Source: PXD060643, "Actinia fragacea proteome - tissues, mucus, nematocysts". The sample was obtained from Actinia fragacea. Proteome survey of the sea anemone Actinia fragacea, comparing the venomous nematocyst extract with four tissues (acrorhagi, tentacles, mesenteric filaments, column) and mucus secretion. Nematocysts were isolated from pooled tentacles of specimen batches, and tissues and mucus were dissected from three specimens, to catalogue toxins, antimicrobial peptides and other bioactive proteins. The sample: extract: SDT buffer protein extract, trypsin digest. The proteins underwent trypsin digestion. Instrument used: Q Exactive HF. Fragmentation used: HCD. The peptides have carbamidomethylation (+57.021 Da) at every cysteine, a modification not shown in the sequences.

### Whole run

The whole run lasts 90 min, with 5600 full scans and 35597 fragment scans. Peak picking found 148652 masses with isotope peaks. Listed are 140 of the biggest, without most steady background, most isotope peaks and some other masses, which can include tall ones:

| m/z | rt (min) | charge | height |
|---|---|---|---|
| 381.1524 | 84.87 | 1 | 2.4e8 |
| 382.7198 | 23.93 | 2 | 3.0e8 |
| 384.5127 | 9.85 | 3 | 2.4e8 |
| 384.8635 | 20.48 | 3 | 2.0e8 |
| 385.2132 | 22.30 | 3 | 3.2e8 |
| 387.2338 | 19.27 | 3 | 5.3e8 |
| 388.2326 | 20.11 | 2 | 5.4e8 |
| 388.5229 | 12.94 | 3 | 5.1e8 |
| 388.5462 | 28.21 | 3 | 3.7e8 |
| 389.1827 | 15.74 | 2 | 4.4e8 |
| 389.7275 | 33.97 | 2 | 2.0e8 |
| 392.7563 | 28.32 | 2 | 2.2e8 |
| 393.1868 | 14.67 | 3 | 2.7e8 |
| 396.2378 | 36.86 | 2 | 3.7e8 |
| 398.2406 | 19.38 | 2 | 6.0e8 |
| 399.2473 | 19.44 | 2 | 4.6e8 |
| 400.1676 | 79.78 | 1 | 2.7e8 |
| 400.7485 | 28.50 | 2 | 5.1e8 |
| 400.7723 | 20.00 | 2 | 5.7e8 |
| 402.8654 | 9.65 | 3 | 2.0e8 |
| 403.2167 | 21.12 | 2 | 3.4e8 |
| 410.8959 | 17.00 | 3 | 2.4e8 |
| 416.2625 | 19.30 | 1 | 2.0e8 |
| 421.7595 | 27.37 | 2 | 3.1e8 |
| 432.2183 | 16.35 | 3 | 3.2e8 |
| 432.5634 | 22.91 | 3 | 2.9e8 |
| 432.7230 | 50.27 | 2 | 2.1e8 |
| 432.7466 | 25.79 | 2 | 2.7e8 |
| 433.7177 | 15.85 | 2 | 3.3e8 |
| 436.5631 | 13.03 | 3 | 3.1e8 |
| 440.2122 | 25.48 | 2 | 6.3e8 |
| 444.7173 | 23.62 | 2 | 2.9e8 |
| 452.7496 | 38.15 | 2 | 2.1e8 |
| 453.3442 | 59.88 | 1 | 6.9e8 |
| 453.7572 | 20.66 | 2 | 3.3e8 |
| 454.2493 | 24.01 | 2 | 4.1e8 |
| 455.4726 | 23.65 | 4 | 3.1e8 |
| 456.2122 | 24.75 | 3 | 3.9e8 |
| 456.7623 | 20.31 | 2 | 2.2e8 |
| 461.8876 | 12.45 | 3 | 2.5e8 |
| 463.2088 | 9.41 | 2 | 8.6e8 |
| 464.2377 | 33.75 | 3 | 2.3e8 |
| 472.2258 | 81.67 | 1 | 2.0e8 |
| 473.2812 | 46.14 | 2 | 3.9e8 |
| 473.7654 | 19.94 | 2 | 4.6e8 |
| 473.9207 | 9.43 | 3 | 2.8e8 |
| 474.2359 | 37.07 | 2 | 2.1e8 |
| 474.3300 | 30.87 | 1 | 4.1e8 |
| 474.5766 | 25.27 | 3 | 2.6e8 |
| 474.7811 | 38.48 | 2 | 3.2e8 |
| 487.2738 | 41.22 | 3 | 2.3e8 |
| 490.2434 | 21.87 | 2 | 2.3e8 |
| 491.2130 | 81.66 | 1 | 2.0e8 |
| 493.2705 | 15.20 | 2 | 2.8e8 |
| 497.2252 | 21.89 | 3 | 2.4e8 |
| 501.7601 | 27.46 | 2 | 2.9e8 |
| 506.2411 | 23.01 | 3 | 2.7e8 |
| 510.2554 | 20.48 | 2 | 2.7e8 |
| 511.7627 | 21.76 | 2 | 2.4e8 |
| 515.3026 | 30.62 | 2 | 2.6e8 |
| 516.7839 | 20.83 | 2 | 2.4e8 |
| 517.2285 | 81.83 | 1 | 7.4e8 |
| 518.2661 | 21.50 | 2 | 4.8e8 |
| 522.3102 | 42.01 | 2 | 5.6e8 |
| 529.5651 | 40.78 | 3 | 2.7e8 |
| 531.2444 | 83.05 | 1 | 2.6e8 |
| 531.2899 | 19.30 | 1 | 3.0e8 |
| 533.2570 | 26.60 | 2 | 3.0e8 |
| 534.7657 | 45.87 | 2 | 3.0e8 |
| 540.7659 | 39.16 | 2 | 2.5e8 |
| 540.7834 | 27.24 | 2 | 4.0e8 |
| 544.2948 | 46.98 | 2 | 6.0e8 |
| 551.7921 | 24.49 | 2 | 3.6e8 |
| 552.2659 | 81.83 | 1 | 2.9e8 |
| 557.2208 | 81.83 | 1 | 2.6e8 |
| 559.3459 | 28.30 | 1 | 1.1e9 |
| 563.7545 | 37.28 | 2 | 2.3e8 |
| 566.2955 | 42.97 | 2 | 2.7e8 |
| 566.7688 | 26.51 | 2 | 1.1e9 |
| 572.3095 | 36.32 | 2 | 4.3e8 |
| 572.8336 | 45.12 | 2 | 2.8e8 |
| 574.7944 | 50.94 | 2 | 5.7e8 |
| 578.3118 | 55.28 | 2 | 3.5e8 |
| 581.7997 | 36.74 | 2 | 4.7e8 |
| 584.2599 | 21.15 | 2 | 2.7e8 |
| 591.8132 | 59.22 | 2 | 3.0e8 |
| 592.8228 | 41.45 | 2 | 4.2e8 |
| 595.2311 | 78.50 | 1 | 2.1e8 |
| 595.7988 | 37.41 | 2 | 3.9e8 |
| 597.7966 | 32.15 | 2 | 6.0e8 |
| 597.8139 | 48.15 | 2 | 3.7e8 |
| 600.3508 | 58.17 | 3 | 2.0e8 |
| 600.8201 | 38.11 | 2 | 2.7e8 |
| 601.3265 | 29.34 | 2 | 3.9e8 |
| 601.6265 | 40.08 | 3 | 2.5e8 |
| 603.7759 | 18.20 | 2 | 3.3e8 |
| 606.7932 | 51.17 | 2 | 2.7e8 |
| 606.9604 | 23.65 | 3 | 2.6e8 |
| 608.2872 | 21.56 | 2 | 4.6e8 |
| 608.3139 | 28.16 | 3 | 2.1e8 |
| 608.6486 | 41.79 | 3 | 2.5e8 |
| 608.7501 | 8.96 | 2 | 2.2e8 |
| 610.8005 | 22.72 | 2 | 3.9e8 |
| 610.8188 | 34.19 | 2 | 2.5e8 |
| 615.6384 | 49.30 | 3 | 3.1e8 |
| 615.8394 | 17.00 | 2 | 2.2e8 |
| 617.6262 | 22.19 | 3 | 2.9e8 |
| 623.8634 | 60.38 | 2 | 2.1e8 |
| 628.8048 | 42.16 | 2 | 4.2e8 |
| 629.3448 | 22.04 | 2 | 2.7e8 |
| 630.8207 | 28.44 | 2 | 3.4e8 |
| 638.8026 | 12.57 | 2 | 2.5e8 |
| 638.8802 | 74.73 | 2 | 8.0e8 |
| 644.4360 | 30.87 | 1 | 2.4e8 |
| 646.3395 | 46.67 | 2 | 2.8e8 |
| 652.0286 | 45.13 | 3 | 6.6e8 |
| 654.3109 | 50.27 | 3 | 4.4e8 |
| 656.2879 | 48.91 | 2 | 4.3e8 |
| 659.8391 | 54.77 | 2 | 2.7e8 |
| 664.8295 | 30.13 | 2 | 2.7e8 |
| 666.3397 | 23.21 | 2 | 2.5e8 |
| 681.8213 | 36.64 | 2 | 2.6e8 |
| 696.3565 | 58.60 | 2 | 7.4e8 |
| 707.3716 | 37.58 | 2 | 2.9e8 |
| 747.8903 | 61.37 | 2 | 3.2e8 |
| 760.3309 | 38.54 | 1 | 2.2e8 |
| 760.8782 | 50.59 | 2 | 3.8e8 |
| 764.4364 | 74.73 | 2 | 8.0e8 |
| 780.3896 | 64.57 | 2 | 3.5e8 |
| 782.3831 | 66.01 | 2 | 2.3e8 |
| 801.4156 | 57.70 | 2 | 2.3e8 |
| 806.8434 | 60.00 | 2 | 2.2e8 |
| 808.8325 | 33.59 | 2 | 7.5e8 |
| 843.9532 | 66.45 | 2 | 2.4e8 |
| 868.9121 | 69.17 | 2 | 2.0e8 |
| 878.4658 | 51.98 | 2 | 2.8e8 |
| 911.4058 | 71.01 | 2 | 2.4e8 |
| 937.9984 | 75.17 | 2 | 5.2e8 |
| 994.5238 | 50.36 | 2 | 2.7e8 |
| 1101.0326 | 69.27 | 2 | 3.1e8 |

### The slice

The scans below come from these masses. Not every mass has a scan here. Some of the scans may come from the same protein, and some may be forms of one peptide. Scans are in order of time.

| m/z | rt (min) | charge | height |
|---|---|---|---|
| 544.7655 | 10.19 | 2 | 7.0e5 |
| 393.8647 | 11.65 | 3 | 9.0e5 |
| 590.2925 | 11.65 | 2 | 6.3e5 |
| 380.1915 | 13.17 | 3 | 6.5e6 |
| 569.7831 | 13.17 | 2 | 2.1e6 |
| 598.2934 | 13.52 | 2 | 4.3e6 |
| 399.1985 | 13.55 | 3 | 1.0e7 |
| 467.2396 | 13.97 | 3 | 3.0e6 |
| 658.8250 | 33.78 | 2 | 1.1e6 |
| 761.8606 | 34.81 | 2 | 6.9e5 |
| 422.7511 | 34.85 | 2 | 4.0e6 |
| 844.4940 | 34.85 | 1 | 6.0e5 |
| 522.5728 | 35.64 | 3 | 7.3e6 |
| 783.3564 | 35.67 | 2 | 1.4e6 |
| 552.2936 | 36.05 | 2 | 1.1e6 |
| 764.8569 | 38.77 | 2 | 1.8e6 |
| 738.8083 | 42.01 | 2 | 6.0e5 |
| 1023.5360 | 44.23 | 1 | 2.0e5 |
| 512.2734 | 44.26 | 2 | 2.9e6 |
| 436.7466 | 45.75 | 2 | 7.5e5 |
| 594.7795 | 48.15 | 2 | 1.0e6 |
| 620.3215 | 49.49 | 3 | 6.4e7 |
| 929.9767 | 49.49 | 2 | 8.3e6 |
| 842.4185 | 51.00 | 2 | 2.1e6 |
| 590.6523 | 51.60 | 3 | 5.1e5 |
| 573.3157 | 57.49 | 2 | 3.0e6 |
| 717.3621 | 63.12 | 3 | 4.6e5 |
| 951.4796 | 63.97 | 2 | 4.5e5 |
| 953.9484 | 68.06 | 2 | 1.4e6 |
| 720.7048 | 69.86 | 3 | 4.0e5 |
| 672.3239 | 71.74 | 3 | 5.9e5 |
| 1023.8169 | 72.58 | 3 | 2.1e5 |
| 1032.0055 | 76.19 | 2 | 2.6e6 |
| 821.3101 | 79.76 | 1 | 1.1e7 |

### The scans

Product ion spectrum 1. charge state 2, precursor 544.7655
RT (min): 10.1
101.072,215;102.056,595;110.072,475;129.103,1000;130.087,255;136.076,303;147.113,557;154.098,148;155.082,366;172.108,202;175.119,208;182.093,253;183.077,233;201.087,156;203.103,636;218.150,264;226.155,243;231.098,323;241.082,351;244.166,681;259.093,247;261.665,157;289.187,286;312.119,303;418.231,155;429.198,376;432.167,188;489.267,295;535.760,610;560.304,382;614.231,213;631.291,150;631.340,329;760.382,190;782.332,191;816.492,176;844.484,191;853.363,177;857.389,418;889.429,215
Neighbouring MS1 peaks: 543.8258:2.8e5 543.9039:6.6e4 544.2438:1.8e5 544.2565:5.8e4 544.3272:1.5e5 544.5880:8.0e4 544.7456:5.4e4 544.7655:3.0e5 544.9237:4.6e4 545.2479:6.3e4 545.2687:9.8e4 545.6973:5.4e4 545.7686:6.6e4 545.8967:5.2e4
Proposed peptides: {"QAEEAAAEAAK": 0.99}
Interpreted peaks: 147.113 [y1], 218.150 [y2], 289.187 [y3], 418.231 [y4], 489.267 [y5], 560.304 [y6], 631.340 [y7], 760.382 [y8], 889.429 [y9], 129.103 [y1-H2O], 130.087 [y1-NH3], 182.093 [b2-H2O], 183.077 [b2-NH3], 312.119 [b3-NH3], 782.332 [b8-H2O], 853.363 [b9-H2O], 101.072 [a1], 172.108 [a2], 535.760 [parent-H2O++], 201.087 [internal AE], 231.098 [internal EE-CO], 241.082 [internal EE-H2O], 259.093 [internal EE], 102.056 [immonium E]

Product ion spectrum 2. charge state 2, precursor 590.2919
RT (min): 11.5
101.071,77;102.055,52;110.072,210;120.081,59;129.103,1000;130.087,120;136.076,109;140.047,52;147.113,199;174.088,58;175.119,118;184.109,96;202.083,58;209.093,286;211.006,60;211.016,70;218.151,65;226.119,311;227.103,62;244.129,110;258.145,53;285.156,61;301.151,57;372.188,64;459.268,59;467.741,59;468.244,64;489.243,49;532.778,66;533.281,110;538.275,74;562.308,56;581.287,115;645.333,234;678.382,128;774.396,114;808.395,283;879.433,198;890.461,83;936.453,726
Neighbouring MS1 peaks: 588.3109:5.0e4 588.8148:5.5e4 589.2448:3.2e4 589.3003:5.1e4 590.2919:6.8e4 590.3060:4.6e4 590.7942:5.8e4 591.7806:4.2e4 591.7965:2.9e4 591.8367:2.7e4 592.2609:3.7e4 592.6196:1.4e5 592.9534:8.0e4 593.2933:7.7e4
Proposed peptides: {"DKGAYGENVAR": 0.99}
Interpreted peaks: 175.119 [y1], 459.268 [y4], 645.333 [y6], 808.395 [y7], 879.433 [y8], 936.453 [y9], 532.778 [y10++], 244.129 [b2], 301.151 [b3], 372.188 [b4], 226.119 [b2-H2O], 227.103 [b2-NH3], 581.287 [parent-H2O++], 285.156 [internal NVA], 102.055 [immonium E], 136.076 [immonium Y]

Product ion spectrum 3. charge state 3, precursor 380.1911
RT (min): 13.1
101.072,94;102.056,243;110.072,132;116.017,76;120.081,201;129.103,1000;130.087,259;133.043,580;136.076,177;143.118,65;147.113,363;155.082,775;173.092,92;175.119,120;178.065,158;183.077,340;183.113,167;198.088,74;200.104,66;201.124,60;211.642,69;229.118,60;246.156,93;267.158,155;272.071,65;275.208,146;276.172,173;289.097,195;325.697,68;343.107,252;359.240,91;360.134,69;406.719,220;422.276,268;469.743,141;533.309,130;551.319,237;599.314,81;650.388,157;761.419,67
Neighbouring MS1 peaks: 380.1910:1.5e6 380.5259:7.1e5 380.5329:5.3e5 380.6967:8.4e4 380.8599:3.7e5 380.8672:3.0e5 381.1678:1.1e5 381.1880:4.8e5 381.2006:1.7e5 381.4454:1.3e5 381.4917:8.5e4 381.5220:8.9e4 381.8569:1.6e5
Proposed peptides: {"EACQVEFKK": 0.99}
Interpreted peaks: 147.113 [y1], 275.208 [y2], 422.276 [y3], 211.642 [y3++], 551.319 [y4], 650.388 [y5], 325.697 [y5++], 469.743 [y7++], 129.103 [y1-H2O], 130.087 [y1-NH3], 533.309 [y4-H2O], 267.158 [y4-H2O++], 761.419 [y6-NH3], 183.077 [b2-H2O], 343.107 [b3-H2O], 102.056 [a1], 173.092 [a2], 201.124 [internal VE-CO], 229.118 [internal VE], 276.172 [internal FK], 289.097 [internal CQ], 360.134 [internal ACQ], 101.072 [immonium Q], 120.081 [immonium F], 133.043 [immonium C(cam)]

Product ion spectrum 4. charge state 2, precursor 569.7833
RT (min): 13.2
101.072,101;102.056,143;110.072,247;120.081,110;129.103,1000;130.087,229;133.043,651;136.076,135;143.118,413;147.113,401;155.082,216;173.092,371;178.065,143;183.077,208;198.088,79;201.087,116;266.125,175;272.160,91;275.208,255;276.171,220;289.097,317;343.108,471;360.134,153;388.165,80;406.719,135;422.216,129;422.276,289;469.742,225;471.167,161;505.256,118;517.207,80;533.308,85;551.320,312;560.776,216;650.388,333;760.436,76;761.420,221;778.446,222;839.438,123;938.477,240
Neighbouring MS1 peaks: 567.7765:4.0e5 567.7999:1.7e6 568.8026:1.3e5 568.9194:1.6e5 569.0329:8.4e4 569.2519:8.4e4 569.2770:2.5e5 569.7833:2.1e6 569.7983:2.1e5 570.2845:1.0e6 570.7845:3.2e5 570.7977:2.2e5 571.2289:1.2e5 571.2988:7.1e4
The same neutral mass as scan 3, in a different charge state and at about the same time. Recurring here: that scan's y1, y2, y3, y4, y5 and y7++.
Proposed peptides: {"EACQVEFKK": 0.99}
Interpreted peaks: 147.113 [y1], 275.208 [y2], 422.276 [y3], 551.320 [y4], 650.388 [y5], 778.446 [y6], 938.477 [y7], 469.742 [y7++], 505.256 [y8++], 201.087 [b2], 129.103 [y1-H2O], 130.087 [y1-NH3], 533.308 [y4-H2O], 760.436 [y6-H2O], 761.420 [y6-NH3], 183.077 [b2-H2O], 343.108 [b3-H2O], 471.167 [b4-H2O], 102.056 [a1], 173.092 [a2], 560.776 [parent-H2O++], 276.171 [internal FK], 289.097 [internal CQ], 360.134 [internal ACQ], 388.165 [internal CQV], 517.207 [internal CQVE], 101.072 [immonium Q], 120.081 [immonium F], 133.043 [immonium C(cam)]

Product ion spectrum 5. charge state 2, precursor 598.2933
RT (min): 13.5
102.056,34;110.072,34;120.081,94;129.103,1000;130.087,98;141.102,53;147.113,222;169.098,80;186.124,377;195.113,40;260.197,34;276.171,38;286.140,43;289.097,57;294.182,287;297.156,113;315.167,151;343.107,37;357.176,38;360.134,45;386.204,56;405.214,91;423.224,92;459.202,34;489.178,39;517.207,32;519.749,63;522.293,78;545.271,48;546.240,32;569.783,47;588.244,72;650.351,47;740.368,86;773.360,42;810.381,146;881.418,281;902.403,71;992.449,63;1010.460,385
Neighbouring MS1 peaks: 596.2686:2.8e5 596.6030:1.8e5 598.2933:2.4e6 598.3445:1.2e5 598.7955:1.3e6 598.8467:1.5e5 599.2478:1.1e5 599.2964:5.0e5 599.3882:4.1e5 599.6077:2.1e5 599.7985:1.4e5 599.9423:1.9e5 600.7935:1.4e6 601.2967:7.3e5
Proposed peptides: {"GKEACQVEFK": 0.99}
Interpreted peaks: 147.113 [y1], 294.182 [y2], 423.224 [y3], 522.293 [y4], 650.351 [y5], 810.381 [y6], 881.418 [y7], 1010.460 [y8], 569.783 [y9++], 186.124 [b2], 315.167 [b3], 386.204 [b4], 546.240 [b5], 773.360 [b7], 902.403 [b8], 129.103 [y1-H2O], 130.087 [y1-NH3], 276.171 [y2-H2O], 405.214 [y3-H2O], 992.449 [y8-H2O], 169.098 [b2-NH3], 297.156 [b3-H2O], 289.097 [internal CQ], 357.176 [internal QVE], 360.134 [internal ACQ], 459.202 [internal ACQV], 489.178 [internal EACQ], 517.207 [internal CQVE], 102.056 [immonium E], 120.081 [immonium F]

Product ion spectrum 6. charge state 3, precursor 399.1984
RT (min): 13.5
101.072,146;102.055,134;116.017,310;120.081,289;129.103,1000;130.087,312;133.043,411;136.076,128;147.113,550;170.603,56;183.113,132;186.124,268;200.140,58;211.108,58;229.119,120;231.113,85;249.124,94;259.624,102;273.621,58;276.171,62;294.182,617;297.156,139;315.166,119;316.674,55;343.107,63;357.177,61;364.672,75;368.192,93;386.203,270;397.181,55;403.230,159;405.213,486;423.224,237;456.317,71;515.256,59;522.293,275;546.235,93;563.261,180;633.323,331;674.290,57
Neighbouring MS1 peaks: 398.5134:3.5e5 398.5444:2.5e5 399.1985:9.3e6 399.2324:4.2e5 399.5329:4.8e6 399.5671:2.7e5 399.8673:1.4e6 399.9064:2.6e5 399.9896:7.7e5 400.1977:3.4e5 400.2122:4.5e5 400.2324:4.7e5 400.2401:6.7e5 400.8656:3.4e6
Same neutral mass as scan 5, at another charge and at about the same time. Shared peaks include that scan's b2, b3, b4, b5, y1, y2, y3 and y4.
Proposed peptides: {"GKEACQVEFK": 0.99}
Interpreted peaks: 147.113 [y1], 294.182 [y2], 423.224 [y3], 522.293 [y4], 186.124 [b2], 315.166 [b3], 386.203 [b4], 546.235 [b5], 273.621 [b5++], 674.290 [b6], 129.103 [y1-H2O], 130.087 [y1-NH3], 276.171 [y2-H2O], 405.213 [y3-H2O], 633.323 [y5-NH3], 316.674 [y5-H2O++], 397.181 [y6-NH3++], 297.156 [b3-H2O], 368.192 [b4-H2O], 211.108 [internal VE-H2O], 229.119 [internal VE], 357.177 [internal QVE], 101.072 [immonium Q], 102.055 [immonium E], 120.081 [immonium F], 133.043 [immonium C(cam)]

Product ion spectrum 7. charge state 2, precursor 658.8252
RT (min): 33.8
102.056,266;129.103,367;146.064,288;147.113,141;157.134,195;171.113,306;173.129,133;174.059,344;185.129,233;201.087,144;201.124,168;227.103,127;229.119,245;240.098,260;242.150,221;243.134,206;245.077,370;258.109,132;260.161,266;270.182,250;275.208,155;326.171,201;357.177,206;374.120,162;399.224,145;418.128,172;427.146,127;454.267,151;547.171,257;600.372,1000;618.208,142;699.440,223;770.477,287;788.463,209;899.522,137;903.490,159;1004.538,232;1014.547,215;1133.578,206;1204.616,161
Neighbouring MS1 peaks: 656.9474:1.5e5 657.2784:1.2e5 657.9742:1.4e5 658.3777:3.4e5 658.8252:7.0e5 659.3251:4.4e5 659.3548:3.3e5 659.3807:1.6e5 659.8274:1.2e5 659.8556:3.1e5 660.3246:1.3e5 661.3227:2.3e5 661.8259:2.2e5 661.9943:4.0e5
Proposed peptides: {"[Acetyl]-MEDEAVPEVKK": 0.99}
Interpreted peaks: 147.113 [y1], 275.208 [y2], 600.372 [y5], 699.440 [y6], 770.477 [y7], 899.522 [y8], 1014.547 [y9], 174.059 [b1], 418.128 [b3], 547.171 [b4], 618.208 [b5], 129.103 [y1-H2O], 146.064 [a1], 326.171 [internal VPE], 374.120 [internal EDE], 454.267 [internal PEVK], 102.056 [immonium E]

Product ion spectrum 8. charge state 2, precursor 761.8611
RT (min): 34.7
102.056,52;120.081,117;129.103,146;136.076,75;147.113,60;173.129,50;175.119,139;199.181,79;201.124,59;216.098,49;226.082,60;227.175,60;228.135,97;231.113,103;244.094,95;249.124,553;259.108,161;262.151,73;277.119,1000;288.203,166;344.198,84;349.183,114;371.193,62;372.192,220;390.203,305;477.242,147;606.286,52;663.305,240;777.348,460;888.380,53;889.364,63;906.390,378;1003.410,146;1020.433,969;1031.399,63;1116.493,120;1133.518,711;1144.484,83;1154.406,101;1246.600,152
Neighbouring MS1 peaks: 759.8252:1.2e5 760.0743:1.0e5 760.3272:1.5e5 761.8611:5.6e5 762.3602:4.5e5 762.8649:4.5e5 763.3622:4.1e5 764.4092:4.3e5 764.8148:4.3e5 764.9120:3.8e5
Proposed peptides: {"EFILNENGEQSSR": 0.99}
Interpreted peaks: 175.119 [y1], 262.151 [y2], 349.183 [y3], 477.242 [y4], 606.286 [y5], 663.305 [y6], 777.348 [y7], 906.390 [y8], 1020.433 [y9], 1133.518 [y10], 1246.600 [y11], 277.119 [b2], 390.203 [b3], 888.380 [y8-H2O], 889.364 [y8-NH3], 1003.410 [y9-NH3], 1116.493 [y10-NH3], 259.108 [b2-H2O], 372.192 [b3-H2O], 102.056 [a1], 249.124 [a2], 199.181 [internal IL-CO], 216.098 [internal QS], 226.082 [internal NE-H2O], 227.175 [internal IL], 228.135 [internal LN], 244.094 [internal NE], 120.081 [immonium F]

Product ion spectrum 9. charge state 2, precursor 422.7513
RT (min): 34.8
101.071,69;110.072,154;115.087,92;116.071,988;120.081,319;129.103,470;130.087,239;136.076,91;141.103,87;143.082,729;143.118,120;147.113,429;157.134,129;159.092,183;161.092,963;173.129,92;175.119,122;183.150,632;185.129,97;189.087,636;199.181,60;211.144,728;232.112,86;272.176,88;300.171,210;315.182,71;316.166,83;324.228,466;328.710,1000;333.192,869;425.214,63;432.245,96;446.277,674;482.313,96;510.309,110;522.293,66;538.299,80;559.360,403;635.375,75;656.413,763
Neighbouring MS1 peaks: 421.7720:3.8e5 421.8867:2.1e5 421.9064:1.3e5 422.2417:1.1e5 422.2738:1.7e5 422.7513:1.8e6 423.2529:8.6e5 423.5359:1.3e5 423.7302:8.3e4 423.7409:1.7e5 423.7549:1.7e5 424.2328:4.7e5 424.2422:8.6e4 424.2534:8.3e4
Proposed peptides: {"STPIIWK": 0.90}
Interpreted peaks: 147.113 [y1], 333.192 [y2], 446.277 [y3], 559.360 [y4], 656.413 [y5], 328.710 [y5++], 189.087 [b2], 129.103 [y1-H2O], 130.087 [y1-NH3], 315.182 [y2-H2O], 316.166 [y2-NH3], 161.092 [a2], 183.150 [internal PI-CO], 211.144 [internal PI], 272.176 [internal IW-CO], 300.171 [internal IW], 324.228 [internal PII], 510.309 [internal PIIW], 159.092 [immonium W]

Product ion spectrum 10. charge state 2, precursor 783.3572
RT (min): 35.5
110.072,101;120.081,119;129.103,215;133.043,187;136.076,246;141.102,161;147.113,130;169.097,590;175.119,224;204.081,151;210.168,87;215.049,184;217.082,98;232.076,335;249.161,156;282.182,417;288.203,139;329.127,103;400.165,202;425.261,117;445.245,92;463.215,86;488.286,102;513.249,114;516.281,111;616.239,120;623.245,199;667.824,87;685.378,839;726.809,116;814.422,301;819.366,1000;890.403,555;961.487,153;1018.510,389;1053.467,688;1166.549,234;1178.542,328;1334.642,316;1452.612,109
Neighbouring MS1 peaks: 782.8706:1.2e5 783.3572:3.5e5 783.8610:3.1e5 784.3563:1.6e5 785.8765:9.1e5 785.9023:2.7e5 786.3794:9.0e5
Proposed peptides: {"IGGCCGFEPYHIR": 0.99}
Interpreted peaks: 175.119 [y1], 288.203 [y2], 425.261 [y3], 685.378 [y5], 814.422 [y6], 961.487 [y7], 1018.510 [y8], 1178.542 [y9], 1452.612 [y12], 726.809 [y12++], 110.072 [immonium H], 120.081 [immonium F], 133.043 [immonium C(cam)], 136.076 [immonium Y]

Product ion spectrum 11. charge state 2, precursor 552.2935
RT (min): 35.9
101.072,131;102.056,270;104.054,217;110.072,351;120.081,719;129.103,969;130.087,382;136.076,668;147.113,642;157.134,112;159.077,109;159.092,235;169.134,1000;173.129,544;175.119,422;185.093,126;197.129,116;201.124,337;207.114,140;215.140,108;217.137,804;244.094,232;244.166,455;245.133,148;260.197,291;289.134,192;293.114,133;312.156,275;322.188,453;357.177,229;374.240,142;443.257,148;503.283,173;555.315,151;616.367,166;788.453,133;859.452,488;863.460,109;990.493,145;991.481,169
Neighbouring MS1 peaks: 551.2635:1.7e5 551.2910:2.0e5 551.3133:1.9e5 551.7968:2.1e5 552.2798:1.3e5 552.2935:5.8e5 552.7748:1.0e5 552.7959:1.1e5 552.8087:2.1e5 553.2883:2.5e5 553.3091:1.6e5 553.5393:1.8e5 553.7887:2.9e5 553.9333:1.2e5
Proposed peptides: {"LMNEIENIK": 0.99}
Interpreted peaks: 147.113 [y1], 260.197 [y2], 374.240 [y3], 503.283 [y4], 616.367 [y5], 859.452 [y7], 990.493 [y8], 245.133 [b2], 129.103 [y1-H2O], 130.087 [y1-NH3], 217.137 [a2], 357.177 [internal NEI], 102.056 [immonium E], 104.054 [immonium M]

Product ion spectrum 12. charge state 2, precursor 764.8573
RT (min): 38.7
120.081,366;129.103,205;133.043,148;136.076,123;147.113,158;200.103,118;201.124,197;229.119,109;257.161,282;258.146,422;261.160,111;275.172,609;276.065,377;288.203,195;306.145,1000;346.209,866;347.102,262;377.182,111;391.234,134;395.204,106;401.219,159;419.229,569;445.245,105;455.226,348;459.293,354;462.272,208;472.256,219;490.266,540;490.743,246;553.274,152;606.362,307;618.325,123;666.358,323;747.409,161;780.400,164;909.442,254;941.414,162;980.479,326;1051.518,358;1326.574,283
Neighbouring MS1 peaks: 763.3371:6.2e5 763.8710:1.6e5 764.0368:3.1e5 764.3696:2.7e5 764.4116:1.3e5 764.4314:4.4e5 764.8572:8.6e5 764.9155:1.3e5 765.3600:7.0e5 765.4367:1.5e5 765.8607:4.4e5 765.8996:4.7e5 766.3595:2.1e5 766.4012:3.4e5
Proposed peptides: {"THGVSAINEAACDIA": 0.99}
Interpreted peaks: 395.204 [b4], 553.274 [b6], 666.358 [b7], 780.400 [b8], 909.442 [b9], 455.226 [b9++], 980.479 [b10], 490.743 [b10++], 1051.518 [b11], 1326.574 [b13], 258.146 [internal VSA], 347.102 [internal ACD], 133.043 [immonium C(cam)]

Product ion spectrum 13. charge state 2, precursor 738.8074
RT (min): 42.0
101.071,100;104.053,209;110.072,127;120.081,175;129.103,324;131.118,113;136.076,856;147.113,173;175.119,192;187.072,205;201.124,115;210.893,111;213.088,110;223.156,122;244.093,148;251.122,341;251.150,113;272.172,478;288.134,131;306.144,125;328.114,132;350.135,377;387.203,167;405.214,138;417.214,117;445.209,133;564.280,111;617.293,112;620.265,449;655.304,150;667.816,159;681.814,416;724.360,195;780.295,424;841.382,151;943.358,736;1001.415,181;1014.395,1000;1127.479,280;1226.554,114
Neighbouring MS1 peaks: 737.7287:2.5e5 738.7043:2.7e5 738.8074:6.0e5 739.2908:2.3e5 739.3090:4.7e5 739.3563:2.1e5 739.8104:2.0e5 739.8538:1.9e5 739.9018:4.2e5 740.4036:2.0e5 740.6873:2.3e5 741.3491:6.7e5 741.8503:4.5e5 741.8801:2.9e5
Proposed peptides: {"EGYIAYCPCMGR": 0.99}
Interpreted peaks: 175.119 [y1], 620.265 [y5], 780.295 [y6], 943.358 [y7], 1014.395 [y8], 1127.479 [y9], 187.072 [b2], 350.135 [b3], 445.209 [b4-H2O], 405.214 [internal GYIA], 104.053 [immonium M], 136.076 [immonium Y]

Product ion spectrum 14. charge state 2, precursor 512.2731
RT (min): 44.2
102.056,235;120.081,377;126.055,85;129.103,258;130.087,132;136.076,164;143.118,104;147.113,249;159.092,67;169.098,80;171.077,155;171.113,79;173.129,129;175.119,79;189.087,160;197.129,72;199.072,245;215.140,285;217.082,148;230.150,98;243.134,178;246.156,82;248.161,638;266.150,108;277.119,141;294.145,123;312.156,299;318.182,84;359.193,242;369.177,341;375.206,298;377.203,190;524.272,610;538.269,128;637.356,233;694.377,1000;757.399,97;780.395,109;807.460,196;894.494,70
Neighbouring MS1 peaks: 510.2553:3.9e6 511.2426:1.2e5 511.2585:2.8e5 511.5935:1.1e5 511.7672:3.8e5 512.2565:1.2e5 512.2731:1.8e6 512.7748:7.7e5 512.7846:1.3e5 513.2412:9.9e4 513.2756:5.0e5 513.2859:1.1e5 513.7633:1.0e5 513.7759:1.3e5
Proposed peptides: {"ESLGLFETK": 0.99}
Interpreted peaks: 147.113 [y1], 248.161 [y2], 377.203 [y3], 524.272 [y4], 637.356 [y5], 694.377 [y6], 807.460 [y7], 894.494 [y8], 217.082 [b2], 129.103 [y1-H2O], 130.087 [y1-NH3], 230.150 [y2-H2O], 359.193 [y3-H2O], 199.072 [b2-H2O], 312.156 [b3-H2O], 369.177 [b4-H2O], 102.056 [a1], 189.087 [a2], 143.118 [internal LG-CO], 171.113 [internal LG], 277.119 [internal FE], 318.182 [internal GLF], 120.081 [immonium F]

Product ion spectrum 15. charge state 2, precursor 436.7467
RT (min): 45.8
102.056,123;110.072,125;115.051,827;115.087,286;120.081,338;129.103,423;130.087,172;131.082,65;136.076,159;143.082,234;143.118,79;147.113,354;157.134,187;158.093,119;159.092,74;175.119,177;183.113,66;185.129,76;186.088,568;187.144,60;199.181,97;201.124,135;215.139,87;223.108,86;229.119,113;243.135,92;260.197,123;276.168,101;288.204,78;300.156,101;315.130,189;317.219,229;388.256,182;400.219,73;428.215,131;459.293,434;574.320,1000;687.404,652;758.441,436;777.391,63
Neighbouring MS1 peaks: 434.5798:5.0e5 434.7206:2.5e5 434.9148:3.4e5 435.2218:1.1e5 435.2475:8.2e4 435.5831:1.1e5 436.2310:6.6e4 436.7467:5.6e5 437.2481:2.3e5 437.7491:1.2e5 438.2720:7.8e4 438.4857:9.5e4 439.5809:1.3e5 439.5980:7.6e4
Proposed peptides: {"[Carbamyl]-AALDAAGLK": 0.90}
Interpreted peaks: 147.113 [y1], 260.197 [y2], 317.219 [y3], 388.256 [y4], 459.293 [y5], 574.320 [y6], 687.404 [y7], 758.441 [y8], 115.051 [b1], 186.088 [b2], 129.103 [y1-H2O], 130.087 [y1-NH3], 158.093 [a2], 115.087 [internal AA-CO], 143.082 [internal AA], 157.134 [internal AL-CO], 185.129 [internal AL], 201.124 [internal LD-CO], 229.119 [internal LD], 300.156 [internal ALD], 315.130 [internal DAAG]

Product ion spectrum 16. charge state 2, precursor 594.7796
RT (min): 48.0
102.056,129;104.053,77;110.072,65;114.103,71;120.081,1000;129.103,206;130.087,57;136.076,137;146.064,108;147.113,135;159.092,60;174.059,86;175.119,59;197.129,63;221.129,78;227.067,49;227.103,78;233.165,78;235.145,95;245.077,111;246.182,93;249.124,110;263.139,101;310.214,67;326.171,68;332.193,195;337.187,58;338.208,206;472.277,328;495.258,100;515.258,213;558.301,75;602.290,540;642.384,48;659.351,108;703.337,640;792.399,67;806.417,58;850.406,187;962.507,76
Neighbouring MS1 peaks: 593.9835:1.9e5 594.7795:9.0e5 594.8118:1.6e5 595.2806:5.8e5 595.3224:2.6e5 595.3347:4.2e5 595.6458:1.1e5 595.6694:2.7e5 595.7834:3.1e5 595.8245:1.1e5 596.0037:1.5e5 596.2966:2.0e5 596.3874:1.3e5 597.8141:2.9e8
Relative to scan 7, this peptide measures about 128.09 Da lighter. Shared peaks include that scan's b1 and y1. Shifted by that mass: that scan's y5 to 472.277 (y4 here), y7 to 642.384 (y6 here).
Proposed peptides: {"[Acetyl]-MEDEAVPEVK": 0.99}
Interpreted peaks: 147.113 [y1], 246.182 [y2], 472.277 [y4], 642.384 [y6], 174.059 [b1], 129.103 [y1-H2O], 130.087 [y1-NH3], 146.064 [a1], 102.056 [immonium E], 104.053 [immonium M]

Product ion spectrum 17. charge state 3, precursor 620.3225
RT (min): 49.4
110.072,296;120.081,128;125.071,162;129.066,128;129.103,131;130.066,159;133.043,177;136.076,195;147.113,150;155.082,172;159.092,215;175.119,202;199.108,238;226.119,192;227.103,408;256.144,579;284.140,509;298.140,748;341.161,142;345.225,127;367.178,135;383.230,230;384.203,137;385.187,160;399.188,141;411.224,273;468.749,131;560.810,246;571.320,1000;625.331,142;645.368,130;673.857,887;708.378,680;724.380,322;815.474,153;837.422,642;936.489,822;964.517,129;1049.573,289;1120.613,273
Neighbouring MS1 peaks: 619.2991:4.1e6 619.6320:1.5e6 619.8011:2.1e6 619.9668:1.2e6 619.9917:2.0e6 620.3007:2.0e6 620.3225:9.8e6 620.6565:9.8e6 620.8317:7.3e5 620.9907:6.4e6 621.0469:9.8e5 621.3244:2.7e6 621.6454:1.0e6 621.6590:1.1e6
Proposed peptides: {"AGPWTPEAIVEHPEAVR": 0.99}
Interpreted peaks: 175.119 [y1], 345.225 [y3], 571.320 [y5], 708.378 [y6], 837.422 [y7], 936.489 [y8], 468.749 [y8++], 1049.573 [y9], 1120.613 [y10], 560.810 [y10++], 625.331 [y11++], 673.857 [y12++], 724.380 [y13++], 129.066 [b2], 226.119 [b3], 155.082 [internal GP], 199.108 [internal TP], 227.103 [internal PE], 256.144 [internal PW-CO], 284.140 [internal PW], 298.140 [internal PEA], 341.161 [internal GPW], 367.178 [internal PWT-H2O], 385.187 [internal PWT], 399.188 [internal TPEA], 411.224 [internal PEAI], 110.072 [immonium H], 159.092 [immonium W]

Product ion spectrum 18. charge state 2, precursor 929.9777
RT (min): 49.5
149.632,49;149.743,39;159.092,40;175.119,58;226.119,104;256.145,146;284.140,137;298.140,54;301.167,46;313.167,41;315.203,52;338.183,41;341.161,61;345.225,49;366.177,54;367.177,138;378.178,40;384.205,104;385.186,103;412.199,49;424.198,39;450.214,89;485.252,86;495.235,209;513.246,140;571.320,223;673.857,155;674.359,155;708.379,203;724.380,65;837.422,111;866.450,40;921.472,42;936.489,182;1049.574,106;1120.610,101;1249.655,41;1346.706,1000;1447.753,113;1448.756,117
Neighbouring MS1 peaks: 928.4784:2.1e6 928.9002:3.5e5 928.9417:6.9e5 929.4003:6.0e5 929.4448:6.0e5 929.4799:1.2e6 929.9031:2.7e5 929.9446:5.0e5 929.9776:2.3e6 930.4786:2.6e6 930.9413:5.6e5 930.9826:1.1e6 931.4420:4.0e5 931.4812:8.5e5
Same neutral mass as scan 17, at another charge and at about the same time. Shared peaks include that scan's y5, y6, y7, y8, y9, y10, y12++ and y13++.
Proposed peptides: {"AGPWTPEAIVEHPEAVR": 0.99}
Interpreted peaks: 175.119 [y1], 345.225 [y3], 571.320 [y5], 708.379 [y6], 837.422 [y7], 936.489 [y8], 1049.574 [y9], 1120.610 [y10], 1249.655 [y11], 1346.706 [y12], 673.857 [y12++], 1447.753 [y13], 724.380 [y13++], 226.119 [b3], 412.199 [b4], 513.246 [b5], 495.235 [b5-H2O], 384.205 [a4], 485.252 [a5], 921.472 [parent-NH3++], 256.145 [internal PW-CO], 284.140 [internal PW], 298.140 [internal PEA], 341.161 [internal GPW], 366.177 [internal VEH], 367.177 [internal PWT-H2O], 385.186 [internal PWT], 159.092 [immonium W], 674.359 [y12++ isotope], 1448.756 [y13 isotope]

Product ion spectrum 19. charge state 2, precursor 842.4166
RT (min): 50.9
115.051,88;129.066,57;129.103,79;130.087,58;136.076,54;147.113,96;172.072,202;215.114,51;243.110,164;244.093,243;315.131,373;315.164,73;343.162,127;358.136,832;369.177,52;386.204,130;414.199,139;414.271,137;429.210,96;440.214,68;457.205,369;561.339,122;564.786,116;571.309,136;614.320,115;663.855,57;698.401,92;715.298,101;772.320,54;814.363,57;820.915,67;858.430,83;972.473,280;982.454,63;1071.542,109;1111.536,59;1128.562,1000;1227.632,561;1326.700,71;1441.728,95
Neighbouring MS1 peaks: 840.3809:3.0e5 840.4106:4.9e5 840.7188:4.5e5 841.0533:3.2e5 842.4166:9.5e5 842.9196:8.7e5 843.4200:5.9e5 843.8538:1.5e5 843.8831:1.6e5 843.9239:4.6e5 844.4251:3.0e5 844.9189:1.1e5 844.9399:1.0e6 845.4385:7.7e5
Proposed peptides: {"[Carbamyl]-AGADVVGVNCHFGPIK": 0.90}
Interpreted peaks: 147.113 [y1], 414.271 [y4], 561.339 [y5], 698.401 [y6], 858.430 [y7], 972.473 [y8], 1071.542 [y9], 1128.562 [y10], 564.786 [y10++], 1227.632 [y11], 614.320 [y11++], 1326.700 [y12], 663.855 [y12++], 1441.728 [y13], 115.051 [b1], 172.072 [b2], 243.110 [b3], 358.136 [b4], 457.205 [b5], 129.103 [y1-H2O], 130.087 [y1-NH3], 1111.536 [y10-NH3], 215.114 [a3], 429.210 [a5], 129.066 [internal GA], 244.093 [internal GAD], 343.162 [internal GADV]

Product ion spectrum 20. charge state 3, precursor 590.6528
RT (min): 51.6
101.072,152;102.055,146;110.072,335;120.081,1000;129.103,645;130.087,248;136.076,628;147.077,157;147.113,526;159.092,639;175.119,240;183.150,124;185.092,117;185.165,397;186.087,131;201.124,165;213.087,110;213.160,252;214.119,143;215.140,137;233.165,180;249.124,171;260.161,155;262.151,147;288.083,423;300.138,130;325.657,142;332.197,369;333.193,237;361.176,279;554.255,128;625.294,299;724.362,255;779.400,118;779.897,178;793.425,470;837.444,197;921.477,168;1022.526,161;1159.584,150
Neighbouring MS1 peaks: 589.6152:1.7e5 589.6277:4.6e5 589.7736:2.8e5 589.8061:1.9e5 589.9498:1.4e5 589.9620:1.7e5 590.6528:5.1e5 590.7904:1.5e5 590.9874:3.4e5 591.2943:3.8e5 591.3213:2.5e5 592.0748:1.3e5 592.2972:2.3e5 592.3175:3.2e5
Proposed peptides: {"LVPMAVHNALVAYESR": 0.99}
Interpreted peaks: 175.119 [y1], 262.151 [y2], 554.255 [y4], 625.294 [y5], 724.362 [y6], 837.444 [y7], 1022.526 [y9], 1159.584 [y10], 779.400 [y14++], 213.160 [b2], 185.165 [a2], 300.138 [internal PMA], 102.055 [immonium E], 110.072 [immonium H], 136.076 [immonium Y], 779.897 [y14++ isotope]

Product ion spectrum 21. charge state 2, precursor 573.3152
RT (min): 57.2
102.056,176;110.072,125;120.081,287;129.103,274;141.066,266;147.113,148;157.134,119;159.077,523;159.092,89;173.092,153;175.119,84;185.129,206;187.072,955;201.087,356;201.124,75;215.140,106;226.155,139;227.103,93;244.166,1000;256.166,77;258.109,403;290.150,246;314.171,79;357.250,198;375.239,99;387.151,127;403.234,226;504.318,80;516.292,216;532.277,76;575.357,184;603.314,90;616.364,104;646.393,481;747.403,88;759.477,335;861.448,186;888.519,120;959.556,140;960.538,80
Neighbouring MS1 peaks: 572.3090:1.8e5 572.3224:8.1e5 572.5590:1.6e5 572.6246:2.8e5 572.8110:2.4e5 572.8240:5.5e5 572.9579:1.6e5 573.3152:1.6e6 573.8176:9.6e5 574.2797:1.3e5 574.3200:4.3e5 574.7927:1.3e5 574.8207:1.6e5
Proposed peptides: {"GEAEIAAFLPK": 0.99}
Interpreted peaks: 147.113 [y1], 244.166 [y2], 357.250 [y3], 504.318 [y4], 575.357 [y5], 646.393 [y6], 759.477 [y7], 888.519 [y8], 959.556 [y9], 187.072 [b2], 258.109 [b3], 387.151 [b4], 129.103 [y1-H2O], 226.155 [y2-H2O], 159.077 [a2], 157.134 [internal IA-CO], 173.092 [internal EA-CO], 185.129 [internal IA], 201.087 [internal EA], 256.166 [internal IAA], 290.150 [internal AAF], 314.171 [internal AEI], 403.234 [internal IAAF], 102.056 [immonium E], 120.081 [immonium F]

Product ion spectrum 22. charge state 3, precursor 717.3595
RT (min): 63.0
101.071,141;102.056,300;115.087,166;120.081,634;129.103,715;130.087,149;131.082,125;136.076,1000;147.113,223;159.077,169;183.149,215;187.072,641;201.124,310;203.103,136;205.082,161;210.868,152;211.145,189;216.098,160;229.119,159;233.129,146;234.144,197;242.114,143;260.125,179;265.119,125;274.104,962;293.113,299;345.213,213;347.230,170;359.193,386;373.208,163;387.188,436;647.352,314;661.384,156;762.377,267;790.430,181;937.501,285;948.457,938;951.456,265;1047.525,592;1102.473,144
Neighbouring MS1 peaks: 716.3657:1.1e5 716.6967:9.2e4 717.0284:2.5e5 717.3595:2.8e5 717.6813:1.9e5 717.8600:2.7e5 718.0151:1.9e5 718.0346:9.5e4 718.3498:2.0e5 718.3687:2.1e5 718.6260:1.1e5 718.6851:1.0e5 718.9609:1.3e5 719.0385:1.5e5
Proposed peptides: {"IKFGFDENPYFENTVISK picked at isotope +2": 0.85, "IKFGFDEN[Deamidated]PYFENTVISK picked at isotope +1": 0.05}
Interpreted peaks (first sequence): 147.113 [y1], 234.144 [y2], 347.230 [y3], 661.384 [y6], 790.430 [y7], 937.501 [y8], 951.456 [b8], 129.103 [y1-H2O], 130.087 [y1-NH3], 102.056 [immonium E], 120.081 [immonium F], 136.076 [immonium Y]

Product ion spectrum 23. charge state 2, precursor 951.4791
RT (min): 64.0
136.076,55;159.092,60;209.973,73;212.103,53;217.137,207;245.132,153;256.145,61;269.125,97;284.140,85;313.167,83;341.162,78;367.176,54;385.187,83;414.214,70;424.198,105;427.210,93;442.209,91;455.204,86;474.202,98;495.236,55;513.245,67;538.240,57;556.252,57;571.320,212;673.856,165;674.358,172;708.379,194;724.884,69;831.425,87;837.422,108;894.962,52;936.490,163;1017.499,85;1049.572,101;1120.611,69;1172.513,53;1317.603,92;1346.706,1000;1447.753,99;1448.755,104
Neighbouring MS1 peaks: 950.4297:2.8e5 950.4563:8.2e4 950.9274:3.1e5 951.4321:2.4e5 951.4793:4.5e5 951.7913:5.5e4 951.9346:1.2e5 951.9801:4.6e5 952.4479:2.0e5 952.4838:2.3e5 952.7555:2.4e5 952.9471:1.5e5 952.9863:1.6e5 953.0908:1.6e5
Relative to scan 17, the neutral mass is about 43.00 Da heavier. Recurring here: that scan's y5, y6, y7, y8, y9, y10 and y12++. Shifted by that mass: that scan's b3 to 269.125.
Proposed peptides: {"[Carbamyl]-AGPWTPEAIVEHPEAVR": 0.80}
Interpreted peaks: 571.320 [y5], 708.379 [y6], 837.422 [y7], 936.490 [y8], 1049.572 [y9], 1120.611 [y10], 1346.706 [y12], 673.856 [y12++], 1447.753 [y13], 269.125 [b3], 455.204 [b4], 556.252 [b5], 538.240 [b5-H2O], 427.210 [a4], 256.145 [internal PW-CO], 284.140 [internal PW], 341.162 [internal GPW], 367.176 [internal PWT-H2O], 385.187 [internal PWT], 442.209 [internal GPWT], 159.092 [immonium W], 674.358 [y12++ isotope], 1448.755 [y13 isotope]

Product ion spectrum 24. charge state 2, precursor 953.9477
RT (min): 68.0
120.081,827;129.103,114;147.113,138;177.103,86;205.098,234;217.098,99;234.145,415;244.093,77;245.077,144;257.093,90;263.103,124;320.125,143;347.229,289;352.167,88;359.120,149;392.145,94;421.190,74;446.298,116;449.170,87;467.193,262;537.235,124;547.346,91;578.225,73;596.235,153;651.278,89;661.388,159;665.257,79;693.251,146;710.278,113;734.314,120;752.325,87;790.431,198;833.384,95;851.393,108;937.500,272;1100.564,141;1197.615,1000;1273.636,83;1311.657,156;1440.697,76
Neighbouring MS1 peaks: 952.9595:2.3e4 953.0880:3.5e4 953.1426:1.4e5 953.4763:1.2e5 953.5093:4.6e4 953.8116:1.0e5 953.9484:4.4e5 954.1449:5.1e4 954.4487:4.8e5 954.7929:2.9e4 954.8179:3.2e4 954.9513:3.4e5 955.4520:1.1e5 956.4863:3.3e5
Proposed peptides: {"FGFDENPYFENTVISK": 0.99}
Interpreted peaks: 147.113 [y1], 234.145 [y2], 347.229 [y3], 446.298 [y4], 547.346 [y5], 661.388 [y6], 790.431 [y7], 937.500 [y8], 1100.564 [y9], 1197.615 [y10], 1311.657 [y11], 1440.697 [y12], 205.098 [b2], 352.167 [b3], 467.193 [b4], 596.235 [b5], 710.278 [b6], 129.103 [y1-H2O], 578.225 [b5-H2O], 693.251 [b6-NH3], 177.103 [a2], 244.093 [internal EN], 245.077 [internal DE], 263.103 [internal FD], 320.125 [internal GFD], 359.120 [internal DEN], 392.145 [internal FDE], 449.170 [internal GFDE], 537.235 [internal PYFE], 651.278 [internal PYFEN], 752.325 [internal PYFENT], 120.081 [immonium F]

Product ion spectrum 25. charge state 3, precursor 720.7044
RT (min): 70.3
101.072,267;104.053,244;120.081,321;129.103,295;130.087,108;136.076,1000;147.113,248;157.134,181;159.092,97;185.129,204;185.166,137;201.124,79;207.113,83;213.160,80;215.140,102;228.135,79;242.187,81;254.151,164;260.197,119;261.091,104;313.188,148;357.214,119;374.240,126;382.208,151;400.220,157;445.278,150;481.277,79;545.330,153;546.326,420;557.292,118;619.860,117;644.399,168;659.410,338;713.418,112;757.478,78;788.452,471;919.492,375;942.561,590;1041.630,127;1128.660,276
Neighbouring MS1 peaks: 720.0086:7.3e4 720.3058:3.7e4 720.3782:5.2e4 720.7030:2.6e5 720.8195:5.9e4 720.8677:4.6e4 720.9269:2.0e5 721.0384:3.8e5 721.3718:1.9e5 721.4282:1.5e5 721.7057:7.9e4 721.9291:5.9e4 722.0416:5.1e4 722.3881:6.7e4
Proposed peptides: {"LKDLATAYDSYMELTANLK": 0.99}
Interpreted peaks: 147.113 [y1], 260.197 [y2], 374.240 [y3], 445.278 [y4], 546.326 [y5], 659.410 [y6], 788.452 [y7], 919.492 [y8], 242.187 [b2], 357.214 [b3], 713.418 [b7], 129.103 [y1-H2O], 130.087 [y1-NH3], 215.140 [internal LT], 228.135 [internal NL], 261.091 [internal ME], 104.053 [immonium M], 136.076 [immonium Y]
Probably co-isolated: ALQSVGQIVGEVLK [z=2] - 185.129 [b2], 313.188 [b3], 400.220 [b4], 545.330 [y5], 644.399 [y6], 757.478 [y7], 942.561 [y9], 1041.630 [y10], 1128.660 [y11]

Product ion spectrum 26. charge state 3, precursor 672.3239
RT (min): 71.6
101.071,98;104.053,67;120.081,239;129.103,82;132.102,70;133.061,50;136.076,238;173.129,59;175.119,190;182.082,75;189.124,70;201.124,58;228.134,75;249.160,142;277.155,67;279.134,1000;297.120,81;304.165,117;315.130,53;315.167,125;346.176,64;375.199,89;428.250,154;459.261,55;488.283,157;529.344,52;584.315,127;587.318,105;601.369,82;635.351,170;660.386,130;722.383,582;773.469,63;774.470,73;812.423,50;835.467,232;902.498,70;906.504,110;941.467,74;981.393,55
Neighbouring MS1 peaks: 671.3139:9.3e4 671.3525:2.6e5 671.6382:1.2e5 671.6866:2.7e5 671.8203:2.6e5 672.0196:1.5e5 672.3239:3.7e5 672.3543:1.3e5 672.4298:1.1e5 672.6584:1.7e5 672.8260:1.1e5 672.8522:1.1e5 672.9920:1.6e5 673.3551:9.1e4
Proposed peptides: {"YIGTEGGGMDQAISFLAER": 0.99}
Interpreted peaks: 175.119 [y1], 304.165 [y2], 375.199 [y3], 488.283 [y4], 635.351 [y5], 722.383 [y6], 835.467 [y7], 906.504 [y8], 277.155 [b2], 981.393 [b10], 249.160 [a2], 173.129 [internal IS-CO], 201.124 [internal IS], 315.130 [internal DQA], 101.071 [immonium Q], 104.053 [immonium M], 120.081 [immonium F], 136.076 [immonium Y]

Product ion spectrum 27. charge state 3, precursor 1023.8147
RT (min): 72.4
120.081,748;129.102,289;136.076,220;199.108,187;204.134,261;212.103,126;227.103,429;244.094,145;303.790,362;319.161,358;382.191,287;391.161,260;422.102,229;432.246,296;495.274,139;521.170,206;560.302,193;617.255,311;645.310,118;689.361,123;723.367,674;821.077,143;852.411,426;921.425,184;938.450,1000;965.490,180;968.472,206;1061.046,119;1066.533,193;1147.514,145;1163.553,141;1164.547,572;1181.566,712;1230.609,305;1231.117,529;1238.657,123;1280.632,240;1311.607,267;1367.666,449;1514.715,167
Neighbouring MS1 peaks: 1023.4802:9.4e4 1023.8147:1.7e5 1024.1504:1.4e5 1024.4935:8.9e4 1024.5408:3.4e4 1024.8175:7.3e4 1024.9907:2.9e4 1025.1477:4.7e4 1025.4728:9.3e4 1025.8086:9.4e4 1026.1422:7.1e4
Proposed peptides: {"MLHINNTNPEFQDFSVDTLEYQIDGK picked at isotope +1": 0.85, "MLHINNTNPEFQ[Deamidated]DFSVDTLEYQIDGK": 0.10}
Interpreted peaks (first sequence): 204.134 [y2], 319.161 [y3], 432.246 [y4], 560.302 [y5], 852.411 [y7], 965.490 [y8], 1066.533 [y9], 1181.566 [y10], 1280.632 [y11], 1367.666 [y12], 1514.715 [y13], 382.191 [b3], 495.274 [b4], 723.367 [b6], 938.450 [b8], 1164.547 [b10], 1311.607 [b11], 129.102 [y1-H2O], 1163.553 [y10-H2O], 921.425 [b8-NH3], 1147.514 [b10-NH3], 199.108 [internal PE-CO], 212.103 [internal NP], 227.103 [internal PE], 244.094 [internal QD], 391.161 [internal FQD], 617.255 [internal PEFQD], 120.081 [immonium F], 136.076 [immonium Y]

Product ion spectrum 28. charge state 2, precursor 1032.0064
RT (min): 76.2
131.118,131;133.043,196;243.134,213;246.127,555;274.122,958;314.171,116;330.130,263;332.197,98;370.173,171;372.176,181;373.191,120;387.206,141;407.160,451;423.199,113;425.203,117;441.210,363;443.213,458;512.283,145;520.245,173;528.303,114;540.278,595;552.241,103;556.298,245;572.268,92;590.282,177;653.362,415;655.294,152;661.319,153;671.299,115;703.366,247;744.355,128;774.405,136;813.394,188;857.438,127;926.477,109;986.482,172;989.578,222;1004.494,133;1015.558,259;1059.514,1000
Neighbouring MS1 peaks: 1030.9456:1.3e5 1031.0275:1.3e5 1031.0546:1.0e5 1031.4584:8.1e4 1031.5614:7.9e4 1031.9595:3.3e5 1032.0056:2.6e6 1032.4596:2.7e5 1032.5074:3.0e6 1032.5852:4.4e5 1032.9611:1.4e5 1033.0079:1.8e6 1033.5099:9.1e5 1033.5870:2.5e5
Proposed peptides: {"VE[Methyl]EALFATEPGSGAAVLCLD": 0.35}
Interpreted peaks: 407.160 [y3], 520.245 [y4], 1059.514 [y11], 243.134 [b2], 372.176 [b3], 443.213 [b4], 556.298 [b5], 703.366 [b6], 774.405 [b7], 1004.494 [b9], 425.203 [b4-H2O], 857.438 [b8-H2O], 986.482 [b9-H2O], 528.303 [a5], 314.171 [internal EAL], 332.197 [internal ALF], 370.173 [internal PGSGA], 373.191 [internal VLC], 387.206 [internal LCL], 441.210 [internal PGSGAA], 133.043 [immonium C(cam)]

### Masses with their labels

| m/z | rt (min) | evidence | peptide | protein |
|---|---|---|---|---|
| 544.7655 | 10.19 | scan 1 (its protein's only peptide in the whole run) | QAEEAAAEAAK | Flagellar radial spoke protein 2-like (A0A6P8INH3) (rests on one peptide) |
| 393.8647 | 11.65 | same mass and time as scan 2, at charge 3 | DKGAYGENVAR | Programmed cell death 6-interacting protein-like (A0A6P8IB78) |
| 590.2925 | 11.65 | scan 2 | DKGAYGENVAR | Programmed cell death 6-interacting protein-like (A0A6P8IB78) |
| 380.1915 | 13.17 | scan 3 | EACQVEFKK | Betaine--homocysteine S-methyltransferase 1-like (A0A6P8HSE7) |
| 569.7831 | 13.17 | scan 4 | EACQVEFKK | Betaine--homocysteine S-methyltransferase 1-like (A0A6P8HSE7) |
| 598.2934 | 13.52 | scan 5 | GKEACQVEFK | Betaine--homocysteine S-methyltransferase 1-like (A0A6P8HSE7) |
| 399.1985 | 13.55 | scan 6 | GKEACQVEFK | Betaine--homocysteine S-methyltransferase 1-like (A0A6P8HSE7) |
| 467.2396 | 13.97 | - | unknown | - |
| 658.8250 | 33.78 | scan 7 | [Acetyl]-MEDEAVPEVKK | N-acetylgalactosamine kinase-like (A0A6P8HWA6) |
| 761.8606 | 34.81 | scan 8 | EFILNENGEQSSR | Protein SET-like (A0A6P8IW64) |
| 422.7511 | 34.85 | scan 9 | STPIIWK | Protein SET-like (A0A6P8IW64) |
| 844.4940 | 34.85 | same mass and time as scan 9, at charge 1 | STPIIWK | Protein SET-like (A0A6P8IW64) |
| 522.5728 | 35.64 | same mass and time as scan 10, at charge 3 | IGGCCGFEPYHIR | Betaine--homocysteine S-methyltransferase 1-like (A0A6P8HSE7) |
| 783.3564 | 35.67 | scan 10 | IGGCCGFEPYHIR | Betaine--homocysteine S-methyltransferase 1-like (A0A6P8HSE7) |
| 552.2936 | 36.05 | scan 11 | LMNEIENIK | Programmed cell death 6-interacting protein-like (A0A6P8IB78) |
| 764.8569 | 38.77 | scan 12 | THGVSAINEAACDIA | Betaine--homocysteine S-methyltransferase 1-like (A0A6P8HSE7) |
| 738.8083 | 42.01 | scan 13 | EGYIAYCPCMGR | GDP-fucose protein O-fucosyltransferase 1 (A0A6P8HQV5) |
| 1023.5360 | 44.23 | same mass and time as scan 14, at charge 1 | ESLGLFETK | Programmed cell death 6-interacting protein-like (A0A6P8IB78) |
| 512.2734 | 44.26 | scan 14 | ESLGLFETK | Programmed cell death 6-interacting protein-like (A0A6P8IB78) |
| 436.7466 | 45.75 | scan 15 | [Carbamyl]-AALDAAGLK | Betaine--homocysteine S-methyltransferase 1-like (A0A6P8HSE7) |
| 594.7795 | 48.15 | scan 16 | [Acetyl]-MEDEAVPEVK | N-acetylgalactosamine kinase-like (A0A6P8HWA6) |
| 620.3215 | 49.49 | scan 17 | AGPWTPEAIVEHPEAVR | Betaine--homocysteine S-methyltransferase 1-like (A0A6P8HSE7) |
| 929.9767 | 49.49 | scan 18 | AGPWTPEAIVEHPEAVR | Betaine--homocysteine S-methyltransferase 1-like (A0A6P8HSE7) |
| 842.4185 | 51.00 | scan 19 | [Carbamyl]-AGADVVGVNCHFGPIK | Betaine--homocysteine S-methyltransferase 1-like (A0A6P8HSE7) |
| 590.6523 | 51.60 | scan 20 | LVPMAVHNALVAYESR | Programmed cell death 6-interacting protein-like (A0A6P8IB78) |
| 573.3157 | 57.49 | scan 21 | GEAEIAAFLPK | Programmed cell death 6-interacting protein-like (A0A6P8IB78) |
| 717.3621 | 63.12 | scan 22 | IKFGFDENPYFENTVISK picked at isotope +2 | Protein SET-like (A0A6P8IW64) |
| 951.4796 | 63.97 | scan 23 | [Carbamyl]-AGPWTPEAIVEHPEAVR (uncertain) | Betaine--homocysteine S-methyltransferase 1-like (A0A6P8HSE7), if the peptide is right |
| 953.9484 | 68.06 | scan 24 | FGFDENPYFENTVISK | Protein SET-like (A0A6P8IW64) |
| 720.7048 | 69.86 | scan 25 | LKDLATAYDSYMELTANLK | Programmed cell death 6-interacting protein-like (A0A6P8IB78) |
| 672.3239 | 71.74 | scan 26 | YIGTEGGGMDQAISFLAER | N-acetylgalactosamine kinase-like (A0A6P8HWA6) |
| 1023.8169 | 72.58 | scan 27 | MLHINNTNPEFQDFSVDTLEYQIDGK picked at isotope +1 | N-acetylgalactosamine kinase-like (A0A6P8HWA6) |
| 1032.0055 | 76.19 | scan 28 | VE[Methyl]EALFATEPGSGAAVLCLD (only a guess) | N-acetylgalactosamine kinase-like (A0A6P8HWA6), if the peptide is right |
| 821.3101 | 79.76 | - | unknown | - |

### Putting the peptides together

- Scans 2, 11, 14, 20, 21 and 25: 6 peptides of Programmed cell death 6-interacting protein-like (LOC116298363, A0A6P8IB78, Actinia tenebrosa). These scans cover residues 266-276, 290-298, 358-373, 526-536, 556-564 and 655-673 of its 831 residues.
- Scans 3, 4, 5, 6, 10, 12, 15, 17, 18 and 19: 7 peptides of Betaine--homocysteine S-methyltransferase 1-like (LOC116294619, A0A6P8HSE7, Actinia tenebrosa). These scans cover residues 35-51, 87-101, 127-137, 202-217, 227-235 and 290-302 of its 404 residues. Scan 23 may belong here too.
- Scans 7, 16, 26 and 27: 4 peptides of N-acetylgalactosamine kinase-like (LOC116295842, A0A6P8HWA6, Actinia tenebrosa). These scans cover residues 1-11, 98-123 and 201-219 of its 479 residues. Scan 28 may belong here too.
- Scans 8, 9, 22 and 24: 4 peptides of Protein SET-like (LOC116305525, A0A6P8IW64, Actinia tenebrosa). These scans cover residues 122-159 of its 358 residues.